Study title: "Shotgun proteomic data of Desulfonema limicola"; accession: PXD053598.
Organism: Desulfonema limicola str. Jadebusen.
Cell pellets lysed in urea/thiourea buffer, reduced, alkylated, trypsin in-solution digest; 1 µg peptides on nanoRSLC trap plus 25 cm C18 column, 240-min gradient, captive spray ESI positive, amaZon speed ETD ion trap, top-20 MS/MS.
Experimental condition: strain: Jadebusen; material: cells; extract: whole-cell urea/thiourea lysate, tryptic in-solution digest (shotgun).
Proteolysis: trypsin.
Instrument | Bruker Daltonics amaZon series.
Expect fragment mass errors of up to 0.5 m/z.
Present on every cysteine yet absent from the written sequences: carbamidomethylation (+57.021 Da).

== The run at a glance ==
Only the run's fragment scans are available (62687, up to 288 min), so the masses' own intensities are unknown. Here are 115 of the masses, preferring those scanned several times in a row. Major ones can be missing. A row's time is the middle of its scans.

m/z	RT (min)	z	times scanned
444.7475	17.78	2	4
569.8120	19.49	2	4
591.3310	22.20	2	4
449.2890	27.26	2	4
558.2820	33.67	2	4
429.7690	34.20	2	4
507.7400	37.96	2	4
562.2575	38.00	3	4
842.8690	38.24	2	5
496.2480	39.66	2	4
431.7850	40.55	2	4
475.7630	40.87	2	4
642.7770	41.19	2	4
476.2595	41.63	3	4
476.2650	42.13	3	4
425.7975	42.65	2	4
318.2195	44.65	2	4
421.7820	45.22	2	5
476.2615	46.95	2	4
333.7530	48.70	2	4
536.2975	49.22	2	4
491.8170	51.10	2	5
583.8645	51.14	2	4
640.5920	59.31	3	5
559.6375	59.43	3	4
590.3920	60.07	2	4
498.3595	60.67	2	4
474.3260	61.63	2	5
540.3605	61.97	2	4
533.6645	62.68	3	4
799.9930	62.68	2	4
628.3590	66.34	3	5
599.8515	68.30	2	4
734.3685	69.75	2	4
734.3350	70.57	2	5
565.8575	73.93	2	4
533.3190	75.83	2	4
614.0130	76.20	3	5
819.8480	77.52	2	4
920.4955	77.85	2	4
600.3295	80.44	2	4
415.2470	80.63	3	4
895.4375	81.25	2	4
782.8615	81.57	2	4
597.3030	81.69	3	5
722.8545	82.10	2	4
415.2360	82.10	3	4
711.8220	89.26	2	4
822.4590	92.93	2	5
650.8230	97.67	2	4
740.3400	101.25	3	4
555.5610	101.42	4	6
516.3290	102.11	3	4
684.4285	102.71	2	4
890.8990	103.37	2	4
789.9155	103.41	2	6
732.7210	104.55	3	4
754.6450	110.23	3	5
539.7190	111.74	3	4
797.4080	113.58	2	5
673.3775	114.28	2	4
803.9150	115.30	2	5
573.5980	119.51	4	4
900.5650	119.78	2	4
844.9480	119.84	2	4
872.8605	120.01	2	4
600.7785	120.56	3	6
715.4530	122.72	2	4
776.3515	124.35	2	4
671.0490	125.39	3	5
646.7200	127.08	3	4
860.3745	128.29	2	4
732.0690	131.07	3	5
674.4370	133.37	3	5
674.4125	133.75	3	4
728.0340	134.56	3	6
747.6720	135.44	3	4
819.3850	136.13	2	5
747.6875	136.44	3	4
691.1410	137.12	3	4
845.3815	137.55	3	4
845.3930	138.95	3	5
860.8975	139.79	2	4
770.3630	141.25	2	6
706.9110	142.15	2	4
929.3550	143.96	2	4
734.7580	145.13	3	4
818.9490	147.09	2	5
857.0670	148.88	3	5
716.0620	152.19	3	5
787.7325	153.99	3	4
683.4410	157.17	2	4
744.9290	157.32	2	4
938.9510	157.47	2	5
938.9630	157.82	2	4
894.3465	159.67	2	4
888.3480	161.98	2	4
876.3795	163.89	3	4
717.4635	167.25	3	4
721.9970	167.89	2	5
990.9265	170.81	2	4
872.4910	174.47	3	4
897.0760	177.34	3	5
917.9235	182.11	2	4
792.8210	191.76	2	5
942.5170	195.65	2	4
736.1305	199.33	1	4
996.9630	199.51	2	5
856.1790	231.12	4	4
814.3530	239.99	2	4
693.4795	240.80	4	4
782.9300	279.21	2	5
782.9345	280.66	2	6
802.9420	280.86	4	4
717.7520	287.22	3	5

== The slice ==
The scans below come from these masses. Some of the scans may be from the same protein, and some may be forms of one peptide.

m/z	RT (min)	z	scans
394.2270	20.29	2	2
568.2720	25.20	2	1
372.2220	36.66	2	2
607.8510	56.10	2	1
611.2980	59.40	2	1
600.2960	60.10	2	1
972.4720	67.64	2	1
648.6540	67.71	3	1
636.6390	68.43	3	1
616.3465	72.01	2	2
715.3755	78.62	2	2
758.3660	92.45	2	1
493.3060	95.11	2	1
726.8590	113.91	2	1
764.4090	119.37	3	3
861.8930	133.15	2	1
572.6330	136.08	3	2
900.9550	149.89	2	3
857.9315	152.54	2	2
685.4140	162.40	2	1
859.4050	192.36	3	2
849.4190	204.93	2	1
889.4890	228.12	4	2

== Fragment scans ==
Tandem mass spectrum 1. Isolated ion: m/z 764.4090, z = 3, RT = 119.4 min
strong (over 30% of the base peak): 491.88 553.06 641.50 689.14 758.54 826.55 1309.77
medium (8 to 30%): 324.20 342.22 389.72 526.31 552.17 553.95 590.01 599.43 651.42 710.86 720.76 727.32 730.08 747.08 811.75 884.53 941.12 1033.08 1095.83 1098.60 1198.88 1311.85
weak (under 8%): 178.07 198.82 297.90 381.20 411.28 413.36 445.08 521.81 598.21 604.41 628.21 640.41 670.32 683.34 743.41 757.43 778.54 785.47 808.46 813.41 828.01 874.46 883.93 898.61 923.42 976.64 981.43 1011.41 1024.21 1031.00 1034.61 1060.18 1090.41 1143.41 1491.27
Fragment assignments: y6 at 641.50, y7 at 778.54, y7^2+ at 389.72, y9^2+ at 491.88, y12 at 1311.85, y13^2+ at 720.76, y16^2+ at 883.93, y18^3+ at 651.42, y19^2+ at 1033.08, y19^3+ at 689.14, b6 at 640.41, b10 at 1095.83, b11^2+ at 598.21, b12 at 1309.77, b14^2+ at 757.43, b18^2+ at 981.43, b19^2+ at 1031.00, y5-H2O at 526.31, y19-H2O^2+ at 1024.21, b3-NH3 at 324.20, y16^3+ or y11-H2O^2+ at 590.01, precursor-H2O^3+ at 758.54
Suggested sequence: ILNAIDPDKDVDGFHPVNVGR, 0.99

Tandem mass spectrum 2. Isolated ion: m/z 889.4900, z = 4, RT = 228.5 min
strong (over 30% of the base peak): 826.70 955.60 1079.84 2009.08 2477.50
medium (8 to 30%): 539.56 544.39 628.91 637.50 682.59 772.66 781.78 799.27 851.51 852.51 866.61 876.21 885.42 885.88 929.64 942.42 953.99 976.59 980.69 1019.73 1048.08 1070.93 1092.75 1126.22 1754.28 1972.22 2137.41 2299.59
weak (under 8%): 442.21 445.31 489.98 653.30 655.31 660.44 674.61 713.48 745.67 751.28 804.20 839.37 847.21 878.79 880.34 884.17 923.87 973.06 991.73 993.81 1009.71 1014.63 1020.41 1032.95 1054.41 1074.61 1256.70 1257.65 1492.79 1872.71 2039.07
Fragment assignments: y4 at 445.31, y5 at 544.39, y7 at 772.66, y12 at 1256.70, y12^2+ at 628.91, y17^2+ at 955.60, y17^3+ at 637.50, y18^2+ at 1019.73, y19 at 2137.41, y19^3+ at 713.48, b6 at 682.59, b7 at 781.78, b8 at 852.51, b9 at 923.87, b10 at 980.69, b11 at 1079.84, b21 at 2299.59, y9-NH3 at 1014.63, precursor-H2O^4+ at 885.42
Suggested sequence: RADILIVAAGVPELVKPEWIKPGACVIDVGVNR, 0.90

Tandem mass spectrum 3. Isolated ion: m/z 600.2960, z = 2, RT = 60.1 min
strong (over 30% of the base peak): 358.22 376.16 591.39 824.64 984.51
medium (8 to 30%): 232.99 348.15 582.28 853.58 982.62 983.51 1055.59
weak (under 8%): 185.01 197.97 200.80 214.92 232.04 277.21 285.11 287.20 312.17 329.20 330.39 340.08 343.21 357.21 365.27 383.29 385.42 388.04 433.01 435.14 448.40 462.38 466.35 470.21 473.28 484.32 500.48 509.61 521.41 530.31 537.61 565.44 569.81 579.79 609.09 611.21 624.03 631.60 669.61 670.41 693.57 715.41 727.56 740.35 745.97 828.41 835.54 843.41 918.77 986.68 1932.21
Fragment assignments: y6 at 670.41, y7 at 727.56, y8 at 824.64, y9 at 984.51, y10 at 1055.59, b4 at 376.16, b5 at 473.28, b6 at 530.31, b8 at 740.35, b9 at 853.58, b10 at 982.62, y3-H2O at 329.20, b4-H2O at 358.22, b9-H2O at 835.54, a4 at 348.15, precursor-H2O^2+ at 591.39
Suggested sequence: GSACPGPLLEAK, 0.99

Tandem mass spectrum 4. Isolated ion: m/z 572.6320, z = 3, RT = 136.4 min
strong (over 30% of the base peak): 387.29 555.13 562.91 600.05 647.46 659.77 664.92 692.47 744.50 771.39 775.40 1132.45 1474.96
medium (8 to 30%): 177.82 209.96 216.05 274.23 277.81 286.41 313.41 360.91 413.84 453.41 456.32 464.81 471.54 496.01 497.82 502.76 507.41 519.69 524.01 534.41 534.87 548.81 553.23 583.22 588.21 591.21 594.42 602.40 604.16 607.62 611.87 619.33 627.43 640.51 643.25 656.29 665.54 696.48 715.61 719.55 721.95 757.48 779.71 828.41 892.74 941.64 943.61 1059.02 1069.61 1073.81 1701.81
Fragment assignments: y2 at 274.23, y3 at 387.29, y5 at 647.46, y6 at 775.40, b8 at 828.41, b9^2+ at 471.54, b10 at 1069.61, b11^2+ at 600.05, b12^2+ at 665.54, b13^2+ at 721.95, y6-H2O at 757.48, b12-H2O^2+ at 656.29, b7 or b14^2+ at 771.39
Suggested sequence: FPPCTPAGIQEMIVR, 0.99

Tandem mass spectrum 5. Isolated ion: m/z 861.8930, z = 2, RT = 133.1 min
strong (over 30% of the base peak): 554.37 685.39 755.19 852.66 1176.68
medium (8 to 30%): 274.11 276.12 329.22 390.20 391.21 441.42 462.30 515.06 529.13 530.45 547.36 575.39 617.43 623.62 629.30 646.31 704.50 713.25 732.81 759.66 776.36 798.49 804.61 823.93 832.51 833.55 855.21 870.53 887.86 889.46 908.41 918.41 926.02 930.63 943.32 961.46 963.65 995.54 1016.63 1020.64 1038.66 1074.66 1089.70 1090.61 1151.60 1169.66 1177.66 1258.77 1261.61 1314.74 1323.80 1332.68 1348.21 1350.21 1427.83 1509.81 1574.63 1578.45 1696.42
Fragment assignments: y2 at 276.12, y3 at 391.21, y4 at 554.37, y5 at 685.39, y6 at 798.49, y8 at 1089.70, y9 at 1176.68, y10 at 1323.80, y12^2+ at 755.19, b3 at 329.22, b5 at 547.36, b9 at 1038.66, b10 at 1169.66, b11 at 1332.68, b5-NH3 at 530.45, b6-NH3 at 617.43, b7-H2O at 776.36, b8-NH3 at 908.41, b9-H2O at 1020.64, b10-H2O at 1151.60, b11-H2O at 1314.74, precursor-H2O^2+ at 852.66, y8 iso1 at 1090.61, y9 iso1 at 1177.66
Suggested sequence: TLNAFSCMIMYDEK, 0.99

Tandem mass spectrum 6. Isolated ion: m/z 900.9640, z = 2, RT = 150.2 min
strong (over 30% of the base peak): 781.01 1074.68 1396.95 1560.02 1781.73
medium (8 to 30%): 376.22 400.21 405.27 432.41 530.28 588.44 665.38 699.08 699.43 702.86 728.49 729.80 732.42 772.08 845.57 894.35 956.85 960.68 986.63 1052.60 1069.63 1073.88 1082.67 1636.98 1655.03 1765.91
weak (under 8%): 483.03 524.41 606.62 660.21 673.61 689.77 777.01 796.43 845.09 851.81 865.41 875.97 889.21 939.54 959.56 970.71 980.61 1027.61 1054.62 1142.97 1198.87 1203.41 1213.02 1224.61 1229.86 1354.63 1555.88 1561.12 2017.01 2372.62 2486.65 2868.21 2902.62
Fragment assignments: y3 at 432.41, y6 at 732.42, y7 at 845.57, y8 at 959.56, y9 at 1073.88, y12 at 1396.95, y12^2+ at 699.08, y13 at 1560.02, b3 at 405.27, b6 at 728.49, b8 at 956.85, b9 at 1069.63, b14 at 1655.03, b8-NH3 at 939.54, b9-NH3 at 1052.60, b14-H2O at 1636.98, y13 iso1 at 1561.12
Suggested sequence: LQYPLINNLGNEVWK, 0.99

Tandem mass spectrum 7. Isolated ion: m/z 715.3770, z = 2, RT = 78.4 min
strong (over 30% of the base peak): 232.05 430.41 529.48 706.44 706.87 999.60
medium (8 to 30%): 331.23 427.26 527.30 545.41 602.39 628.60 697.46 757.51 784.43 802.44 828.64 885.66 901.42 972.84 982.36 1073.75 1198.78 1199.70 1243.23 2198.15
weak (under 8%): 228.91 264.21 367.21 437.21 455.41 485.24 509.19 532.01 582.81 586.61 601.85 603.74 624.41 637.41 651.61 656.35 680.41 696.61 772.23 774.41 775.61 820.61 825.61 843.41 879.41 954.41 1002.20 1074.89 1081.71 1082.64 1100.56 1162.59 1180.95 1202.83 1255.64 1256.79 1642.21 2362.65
Fragment assignments: y2 at 232.05, y3 at 331.23, y4 at 430.41, y5 at 529.48, y6 at 628.60, y7 at 757.51, y8 at 828.64, y9 at 885.66, y10 at 972.84, y11 at 1073.75, y12 at 1202.83, y12^2+ at 601.85, y13^2+ at 651.61, b6 at 545.41, b7 at 602.39, b9 at 802.44, b10 at 901.42, b13 at 1198.78, b6-H2O at 527.30, b9-H2O at 784.43, b12-H2O at 1081.71, b12-NH3 at 1082.64, a9 at 774.41, precursor-H2O^2+ at 706.44, y11 iso1 at 1074.89, b13 iso1 at 1199.70
Suggested sequence: AGVETSGAEVVVVGR, 0.99

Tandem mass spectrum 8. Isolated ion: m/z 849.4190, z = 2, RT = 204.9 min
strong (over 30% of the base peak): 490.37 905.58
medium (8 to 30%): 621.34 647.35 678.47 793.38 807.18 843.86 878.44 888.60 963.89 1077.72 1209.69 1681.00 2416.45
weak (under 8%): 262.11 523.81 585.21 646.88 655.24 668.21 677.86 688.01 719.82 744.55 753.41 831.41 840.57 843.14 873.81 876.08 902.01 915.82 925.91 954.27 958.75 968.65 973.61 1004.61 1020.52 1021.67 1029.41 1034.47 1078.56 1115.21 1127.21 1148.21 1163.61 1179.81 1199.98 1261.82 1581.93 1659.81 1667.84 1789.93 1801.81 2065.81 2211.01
Fragment assignments: y2 at 262.11, y4 at 490.37, y5 at 621.34, y6 at 678.47, y8 at 905.58, y9 at 1034.47, y13^2+ at 744.55, b7 at 793.38, b9 at 1020.52, b10 at 1077.72, y8-NH3 at 888.60, b6-NH3 at 647.35, precursor-H2O^2+ at 840.57, b9 iso1 at 1021.67, b10 iso1 at 1078.56
Suggested sequence: (-17.03)-QVNILLENLGMPMSR, 0.99

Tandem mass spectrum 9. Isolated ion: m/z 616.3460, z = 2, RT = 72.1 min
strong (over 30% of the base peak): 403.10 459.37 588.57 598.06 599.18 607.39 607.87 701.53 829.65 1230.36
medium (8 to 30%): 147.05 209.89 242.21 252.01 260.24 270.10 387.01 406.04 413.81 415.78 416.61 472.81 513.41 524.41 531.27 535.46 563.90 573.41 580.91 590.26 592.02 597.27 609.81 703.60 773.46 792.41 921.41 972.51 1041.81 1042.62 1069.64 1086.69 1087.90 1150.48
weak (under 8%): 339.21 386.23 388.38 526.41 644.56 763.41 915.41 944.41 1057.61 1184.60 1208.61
Fragment assignments: y3 at 388.38, y4 at 459.37, y5 at 588.57, y6 at 701.53, y7 at 829.65, y8^2+ at 472.81, b4 at 403.10, b5 at 531.27, b6 at 644.56, b7 at 773.46, b9 at 972.51, y2-H2O at 242.21, b3-H2O at 270.10, b4-NH3 at 386.23, b5-H2O at 513.41, y1 or a2 at 147.05, y2 or a3 at 260.24, precursor-H2O^2+ at 607.39
Suggested sequence: SSLDKIEAQIK, 0.99

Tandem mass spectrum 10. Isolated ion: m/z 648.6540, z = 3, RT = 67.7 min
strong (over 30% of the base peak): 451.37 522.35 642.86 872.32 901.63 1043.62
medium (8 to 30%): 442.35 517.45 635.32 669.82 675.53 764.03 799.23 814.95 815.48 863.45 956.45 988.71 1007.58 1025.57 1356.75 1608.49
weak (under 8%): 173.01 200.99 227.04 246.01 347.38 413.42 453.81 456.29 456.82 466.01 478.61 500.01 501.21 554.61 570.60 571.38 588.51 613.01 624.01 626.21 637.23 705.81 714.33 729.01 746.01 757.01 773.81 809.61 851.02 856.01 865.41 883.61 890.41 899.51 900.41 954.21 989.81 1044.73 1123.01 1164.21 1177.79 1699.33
Fragment assignments: y3 at 347.38, y5 at 517.45, y6 at 588.51, y7 at 675.53, y9 at 901.63, y9^2+ at 451.37, y10 at 988.71, y16^2+ at 814.95, y17^2+ at 872.32, b4 at 413.42, b9 at 956.45, b10 at 1043.62, b10^2+ at 522.35, b12^2+ at 635.32, b13 at 1356.75, b14^2+ at 714.33, b15^2+ at 764.03, b16^2+ at 799.23, b18^2+ at 899.51, y9-H2O at 883.61, y9-H2O^2+ at 442.35, y17-H2O^2+ at 863.45, b10-H2O at 1025.57, b13-H2O^2+ at 669.82, precursor-H2O^3+ at 642.86, y10 iso1 at 989.81, b10 iso1 at 1044.73
Suggested sequence: SIDPNDKDASPESAVATVK, 0.99

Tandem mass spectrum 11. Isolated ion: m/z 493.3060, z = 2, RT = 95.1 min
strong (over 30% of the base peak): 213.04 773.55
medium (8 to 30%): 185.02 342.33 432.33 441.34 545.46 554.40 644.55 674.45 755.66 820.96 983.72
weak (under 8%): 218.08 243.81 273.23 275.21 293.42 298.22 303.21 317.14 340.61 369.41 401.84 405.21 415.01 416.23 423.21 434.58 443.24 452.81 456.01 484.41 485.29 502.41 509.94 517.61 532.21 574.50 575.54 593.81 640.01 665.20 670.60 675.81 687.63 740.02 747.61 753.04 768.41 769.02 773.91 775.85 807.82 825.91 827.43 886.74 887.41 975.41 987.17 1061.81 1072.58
Fragment assignments: y2 at 218.08, y3 at 317.14, y4 at 432.33, y5 at 545.46, y6 at 644.55, y7 at 773.55, y8 at 886.74, b2 at 213.04, b3 at 342.33, b4 at 441.34, b5 at 554.40, b7 at 768.41, b4-H2O at 423.21, a2 at 185.02
Suggested sequence: VLEVLDVAK, 0.99

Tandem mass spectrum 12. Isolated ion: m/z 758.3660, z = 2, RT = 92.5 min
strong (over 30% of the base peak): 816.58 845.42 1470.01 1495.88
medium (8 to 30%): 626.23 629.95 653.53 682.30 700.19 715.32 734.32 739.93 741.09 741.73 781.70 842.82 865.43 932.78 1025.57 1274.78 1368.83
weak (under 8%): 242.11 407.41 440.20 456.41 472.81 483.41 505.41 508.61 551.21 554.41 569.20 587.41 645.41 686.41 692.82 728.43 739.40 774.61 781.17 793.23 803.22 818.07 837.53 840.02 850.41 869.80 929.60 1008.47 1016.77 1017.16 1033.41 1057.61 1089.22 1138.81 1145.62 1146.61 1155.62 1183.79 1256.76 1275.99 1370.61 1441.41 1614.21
Fragment assignments: y5 at 653.53, y6 at 816.58, y7 at 929.60, y8 at 1016.77, y9 at 1145.62, y10 at 1274.78, b5 at 587.41, b6 at 700.19, b9 at 1155.62, b4-NH3 at 483.41, b6-H2O at 682.30, b7-H2O at 845.42, b8-H2O at 1008.47, b9-NH3 at 1138.81
Suggested sequence: IQEESIYYETLK, 0.99

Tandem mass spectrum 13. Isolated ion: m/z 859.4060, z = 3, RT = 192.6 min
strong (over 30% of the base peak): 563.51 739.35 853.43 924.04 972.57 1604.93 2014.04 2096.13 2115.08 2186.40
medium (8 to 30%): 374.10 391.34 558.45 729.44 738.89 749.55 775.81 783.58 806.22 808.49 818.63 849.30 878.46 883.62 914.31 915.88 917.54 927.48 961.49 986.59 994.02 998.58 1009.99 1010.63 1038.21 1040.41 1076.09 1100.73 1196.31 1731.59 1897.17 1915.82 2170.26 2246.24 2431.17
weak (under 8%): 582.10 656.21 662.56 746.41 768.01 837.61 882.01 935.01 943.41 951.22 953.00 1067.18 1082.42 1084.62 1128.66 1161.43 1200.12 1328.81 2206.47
Fragment assignments: y3 at 391.34, y5 at 563.51, y6 at 662.56, y7 at 749.55, y8 at 878.46, y13^2+ at 739.35, y14 at 1604.93, y17^2+ at 1009.99, b5 at 558.45, b8 at 972.57, b9 at 1100.73, b15^2+ at 914.31, b17 at 2014.04, b18 at 2115.08, b17-H2O^2+ at 998.58, b19-H2O^2+ at 1084.62, precursor-H2O^3+ at 853.43
Suggested sequence: IAMEIWDIKPEDWAESVTAPFK, 0.90

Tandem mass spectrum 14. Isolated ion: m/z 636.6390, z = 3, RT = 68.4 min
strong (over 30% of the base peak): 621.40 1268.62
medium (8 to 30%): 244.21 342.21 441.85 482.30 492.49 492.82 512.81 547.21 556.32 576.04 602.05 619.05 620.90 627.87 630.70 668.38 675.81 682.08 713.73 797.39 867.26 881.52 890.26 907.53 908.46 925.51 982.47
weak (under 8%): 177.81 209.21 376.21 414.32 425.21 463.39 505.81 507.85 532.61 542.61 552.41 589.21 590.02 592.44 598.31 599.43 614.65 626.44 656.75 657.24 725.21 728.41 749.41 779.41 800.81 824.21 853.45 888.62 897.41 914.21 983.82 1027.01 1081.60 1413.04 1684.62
Fragment assignments: y3 at 425.21, y4 at 482.30, y6 at 668.38, y7 at 797.39, y8 at 925.51, y8^2+ at 463.39, y9^2+ at 512.81, y10 at 1081.60, y16^2+ at 890.26, b9 at 983.82, b9^2+ at 492.49, b10^2+ at 556.32, b11^2+ at 620.90, b12^2+ at 656.75, b13^2+ at 713.73, b15^2+ at 824.21, y2-H2O at 244.21, y7-H2O at 779.41, y8-H2O at 907.53, y8-NH3 at 908.46, b10-H2O^2+ at 547.21, b16^2+ or y16-H2O^2+ at 881.52, precursor-H2O^3+ at 630.70
Suggested sequence: KVGHEYLGVQEADGYDK, 0.99

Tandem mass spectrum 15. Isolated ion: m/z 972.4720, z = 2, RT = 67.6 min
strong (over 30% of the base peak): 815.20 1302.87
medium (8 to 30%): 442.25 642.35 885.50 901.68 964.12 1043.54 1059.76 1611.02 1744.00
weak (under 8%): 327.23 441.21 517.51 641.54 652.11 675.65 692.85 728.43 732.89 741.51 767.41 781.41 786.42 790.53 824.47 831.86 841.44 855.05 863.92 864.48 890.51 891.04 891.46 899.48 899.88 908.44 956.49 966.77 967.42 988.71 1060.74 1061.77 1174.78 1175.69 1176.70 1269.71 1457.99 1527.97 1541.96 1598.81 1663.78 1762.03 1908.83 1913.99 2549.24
Same neutral mass as scan 10, at another charge and at about the same time. Shared peaks include scan 10's b9, b10, y5, y7, y9, y10 and y16^2+.
Fragment assignments: y5 at 517.51, y7 at 675.65, y9 at 901.68, y10 at 988.71, y11 at 1059.76, y12 at 1174.78, y13 at 1302.87, y13^2+ at 652.11, y16^2+ at 815.20, y17 at 1744.00, b6 at 642.35, b8 at 885.50, b9 at 956.49, b10 at 1043.54, b12 at 1269.71, y9-H2O^2+ at 442.25, y16-H2O at 1611.02, y11 iso1 at 1060.74
Suggested sequence: SIDPNDKDASPESAVATVK, 0.99

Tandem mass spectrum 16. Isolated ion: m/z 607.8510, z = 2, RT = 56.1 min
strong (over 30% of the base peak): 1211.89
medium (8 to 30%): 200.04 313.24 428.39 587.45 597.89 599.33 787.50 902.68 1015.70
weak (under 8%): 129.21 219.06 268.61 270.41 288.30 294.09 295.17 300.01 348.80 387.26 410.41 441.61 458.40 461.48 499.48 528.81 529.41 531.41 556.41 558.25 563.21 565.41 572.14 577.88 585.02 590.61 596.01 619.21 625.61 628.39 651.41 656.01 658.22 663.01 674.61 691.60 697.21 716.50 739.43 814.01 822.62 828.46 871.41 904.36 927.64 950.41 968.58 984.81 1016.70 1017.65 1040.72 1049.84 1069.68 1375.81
Fragment assignments: y2 at 288.30, y3 at 387.26, y4 at 458.40, y5 at 587.45, y6 at 716.50, y7 at 787.50, y8 at 902.68, y9 at 1015.70, b2 at 200.04, b3 at 313.24, b4 at 428.39, b5 at 499.48, b6 at 628.39, b9 at 927.64, b10 at 1040.72, y9 iso1 at 1016.70
Suggested sequence: AKIDAEEAVIR, 0.99

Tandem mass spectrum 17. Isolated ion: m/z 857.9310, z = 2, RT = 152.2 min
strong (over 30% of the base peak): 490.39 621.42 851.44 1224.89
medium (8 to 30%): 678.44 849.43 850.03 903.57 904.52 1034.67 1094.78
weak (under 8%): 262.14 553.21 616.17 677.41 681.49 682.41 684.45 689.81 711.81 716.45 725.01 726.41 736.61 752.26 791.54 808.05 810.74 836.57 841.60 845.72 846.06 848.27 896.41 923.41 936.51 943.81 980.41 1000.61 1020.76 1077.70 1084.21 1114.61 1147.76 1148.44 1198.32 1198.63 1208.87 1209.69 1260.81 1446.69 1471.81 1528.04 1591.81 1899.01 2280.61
Against scan 8, this peptide measures about 17.02 Da heavier. The peaks in common include scan 8's y2, y4, y5, y6 and y9. Shifted by that mass: that scan's b7 to 810.74, b10 to 1094.78.
Fragment assignments: y2 at 262.14, y4 at 490.39, y5 at 621.42, y6 at 678.44, y7 at 791.54, y9 at 1034.67, y10 at 1147.76, y11 at 1260.81, b6 at 681.49, b7 at 810.74, b10 at 1094.78, b9-NH3 at 1020.76, b10-NH3 at 1077.70, b11-NH3 at 1208.87
Suggested sequence: QVNILLENLGMPMSR, 0.99

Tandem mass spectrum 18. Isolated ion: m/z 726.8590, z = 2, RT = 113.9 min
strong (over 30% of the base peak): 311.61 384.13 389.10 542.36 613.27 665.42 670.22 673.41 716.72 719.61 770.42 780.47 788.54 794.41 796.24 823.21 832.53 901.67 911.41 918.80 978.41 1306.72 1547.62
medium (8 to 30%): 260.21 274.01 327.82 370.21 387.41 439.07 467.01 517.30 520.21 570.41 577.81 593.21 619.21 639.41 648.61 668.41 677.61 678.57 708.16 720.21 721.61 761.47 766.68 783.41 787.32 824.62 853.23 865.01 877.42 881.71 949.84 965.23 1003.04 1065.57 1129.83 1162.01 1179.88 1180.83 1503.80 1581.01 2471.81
Fragment assignments: y6 at 542.36, y7 at 673.41, y8 at 788.54, y9 at 901.67, y11 at 1179.88, y12^2+ at 670.22, b2 at 274.01, b3 at 389.10, b5 at 665.42, b6 at 780.47, b7 at 911.41, b12 at 1306.72
Suggested sequence: ICDYLDMPIGGAK, 0.98

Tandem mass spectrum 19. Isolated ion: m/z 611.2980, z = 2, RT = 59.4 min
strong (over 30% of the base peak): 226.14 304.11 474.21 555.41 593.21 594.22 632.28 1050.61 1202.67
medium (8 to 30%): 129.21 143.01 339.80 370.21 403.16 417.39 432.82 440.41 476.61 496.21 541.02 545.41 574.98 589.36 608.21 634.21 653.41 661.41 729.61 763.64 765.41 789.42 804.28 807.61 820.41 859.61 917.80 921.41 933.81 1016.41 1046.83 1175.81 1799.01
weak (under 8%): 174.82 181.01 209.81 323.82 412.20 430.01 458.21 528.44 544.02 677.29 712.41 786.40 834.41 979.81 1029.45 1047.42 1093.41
Fragment assignments: y2 at 304.11, y3 at 417.39, y4 at 545.41, y5 at 632.28, y6 at 763.64, y7 at 834.41, y8 at 921.41, y9 at 1050.61, b5 at 458.21, b6 at 589.36, b8 at 804.28, y4-NH3 at 528.44, b4-NH3 at 370.21, b5-H2O at 440.41, b8-H2O at 786.40, b10-NH3 at 1029.45, a2 at 143.01
Suggested sequence: AVESAMSQIER via the M+1 peak, 0.99

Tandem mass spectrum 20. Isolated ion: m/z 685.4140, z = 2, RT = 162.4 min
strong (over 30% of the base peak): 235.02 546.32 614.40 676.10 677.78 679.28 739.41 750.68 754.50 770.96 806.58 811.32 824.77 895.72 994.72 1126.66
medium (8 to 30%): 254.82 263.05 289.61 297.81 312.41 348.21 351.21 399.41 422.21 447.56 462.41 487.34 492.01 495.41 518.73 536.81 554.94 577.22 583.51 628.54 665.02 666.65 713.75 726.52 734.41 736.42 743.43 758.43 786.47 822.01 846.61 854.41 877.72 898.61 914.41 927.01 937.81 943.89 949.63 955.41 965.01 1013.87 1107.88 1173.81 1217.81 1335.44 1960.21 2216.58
Fragment assignments: y5 at 614.40, y7 at 824.77, y8 at 895.72, y9 at 994.72, y10 at 1107.88, b2 at 263.05, b5 at 546.32, b9 at 1013.87, b10 at 1126.66, a2 at 235.02, a3 at 348.21, precursor-H2O^2+ at 676.10
Suggested sequence: YVLVAPIWAIPK, 0.99

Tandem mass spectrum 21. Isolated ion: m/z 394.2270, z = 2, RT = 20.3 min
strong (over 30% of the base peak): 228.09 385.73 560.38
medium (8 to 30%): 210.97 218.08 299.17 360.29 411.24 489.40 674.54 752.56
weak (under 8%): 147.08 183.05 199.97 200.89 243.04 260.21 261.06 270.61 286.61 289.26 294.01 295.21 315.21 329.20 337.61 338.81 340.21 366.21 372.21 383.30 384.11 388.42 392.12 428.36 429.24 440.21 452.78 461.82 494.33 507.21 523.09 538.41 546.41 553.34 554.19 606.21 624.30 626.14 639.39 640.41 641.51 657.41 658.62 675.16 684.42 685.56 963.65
Fragment assignments: y1 at 147.08, y2 at 218.08, y3 at 289.26, y4 at 360.29, y5 at 489.40, y6 at 560.38, y7 at 674.54, b2 at 228.09, b3 at 299.17, b4 at 428.36, b2-NH3 at 210.97, b4-NH3 at 411.24, b6-NH3 at 553.34, b7-NH3 at 624.30
Suggested sequence: LNAEAAAK, 0.98

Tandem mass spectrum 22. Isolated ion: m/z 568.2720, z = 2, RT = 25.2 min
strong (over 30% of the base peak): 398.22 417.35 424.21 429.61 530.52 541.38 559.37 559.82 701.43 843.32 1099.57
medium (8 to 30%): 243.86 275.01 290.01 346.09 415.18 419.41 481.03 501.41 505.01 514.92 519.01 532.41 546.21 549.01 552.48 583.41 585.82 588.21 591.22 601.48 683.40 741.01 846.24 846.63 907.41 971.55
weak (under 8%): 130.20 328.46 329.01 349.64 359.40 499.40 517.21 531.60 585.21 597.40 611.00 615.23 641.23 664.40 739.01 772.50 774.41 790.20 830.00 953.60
Fragment assignments: y2 at 275.01, y3 at 346.09, y4 at 417.35, y5 at 530.52, y6 at 601.48, y9 at 846.24, y9^2+ at 424.21, b2 at 290.01, b8 at 790.20, y1-NH3 at 130.20, b3-H2O at 329.01, b5-H2O at 517.21, b6-H2O at 588.21, b9-H2O at 843.32, precursor-H2O^2+ at 559.37, y5 iso1 at 531.60
Suggested sequence: ECGSTALAAQK, 0.98

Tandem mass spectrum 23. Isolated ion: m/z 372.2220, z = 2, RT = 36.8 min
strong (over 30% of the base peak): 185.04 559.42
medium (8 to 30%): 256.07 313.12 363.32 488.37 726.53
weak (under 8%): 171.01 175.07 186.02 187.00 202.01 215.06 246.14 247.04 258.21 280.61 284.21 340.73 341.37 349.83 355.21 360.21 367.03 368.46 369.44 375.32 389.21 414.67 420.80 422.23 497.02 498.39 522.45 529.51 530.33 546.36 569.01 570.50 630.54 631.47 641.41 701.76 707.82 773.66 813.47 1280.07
Fragment assignments: y2 at 246.14, y4 at 488.37, y5 at 559.42, y6 at 630.54, b2 at 185.04, b3 at 256.07, b4 at 369.44, b5 at 498.39, a4 at 341.37, precursor-H2O^2+ at 363.32, y6 iso1 at 631.47
Suggested sequence: LAALEAR, 0.99

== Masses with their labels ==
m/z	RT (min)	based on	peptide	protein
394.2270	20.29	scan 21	LNAEAAAK	cdhD
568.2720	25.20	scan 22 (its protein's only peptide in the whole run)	ECGSTALAAQK	pheA (rests on one peptide)
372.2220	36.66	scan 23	LAALEAR	cdhD
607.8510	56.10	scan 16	AKIDAEEAVIR	cdhD
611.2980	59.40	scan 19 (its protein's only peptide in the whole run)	AVESAMSQIER via the M+1 peak	recA (rests on one peptide)
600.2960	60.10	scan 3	GSACPGPLLEAK	Sulfurtransferase TusA-like domain-containing protein (A0A975BC05)
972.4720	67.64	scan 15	SIDPNDKDASPESAVATVK	cdhD
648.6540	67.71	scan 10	SIDPNDKDASPESAVATVK	cdhD
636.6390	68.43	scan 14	KVGHEYLGVQEADGYDK	Sulfurtransferase TusA-like domain-containing protein (A0A975BC05)
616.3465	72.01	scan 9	SSLDKIEAQIK	cdhD
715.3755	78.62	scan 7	AGVETSGAEVVVVGR	folD
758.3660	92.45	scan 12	IQEESIYYETLK	icmF
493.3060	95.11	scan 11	VLEVLDVAK	Carbohydrate-binding domain-containing protein (A0A975B4B1)
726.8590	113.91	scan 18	ICDYLDMPIGGAK	prs
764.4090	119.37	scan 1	ILNAIDPDKDVDGFHPVNVGR	folD
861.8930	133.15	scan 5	TLNAFSCMIMYDEK	Carbohydrate-binding domain-containing protein (A0A975B4B1)
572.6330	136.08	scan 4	FPPCTPAGIQEMIVR	folD
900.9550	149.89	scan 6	LQYPLINNLGNEVWK	cdhD
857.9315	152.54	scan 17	QVNILLENLGMPMSR	cdhD
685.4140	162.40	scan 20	YVLVAPIWAIPK	atoB
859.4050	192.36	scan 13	IAMEIWDIKPEDWAESVTAPFK	cdhD
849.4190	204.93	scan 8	(-17.03)-QVNILLENLGMPMSR	cdhD
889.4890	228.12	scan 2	RADILIVAAGVPELVKPEWIKPGACVIDVGVNR	folD

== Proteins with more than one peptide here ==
- Scans 1, 2, 4 and 7: 4 peptides of Bifunctional protein FolD (folD, A0A975GHJ6). These scans cover residues 110-130, 140-169 and 208-240 of its 302 residues.
- Scans 3 and 14: 2 peptides of Sulfurtransferase TusA-like domain-containing protein (dnl_49540, A0A975BC05). These scans cover residues 18-29 and 60-76 of its 83 residues.
- Scans 5 and 11: 2 peptides of Carbohydrate-binding domain-containing protein (dnl_07810, A0A975B4B1). These scans cover residues 61-83 of its 163 residues.
- Scans 6, 8, 9, 10, 13, 15, 16, 17, 21 and 23: 8 peptides of Acetyl-CoA decarbonylase/synthase complex, subunit delta (cdhD, A0A975B9A4). These scans cover residues 49-70, 98-116, 190-204, 240-254, 410-417, 458-468, 479-485 and 504-514 of its 519 residues.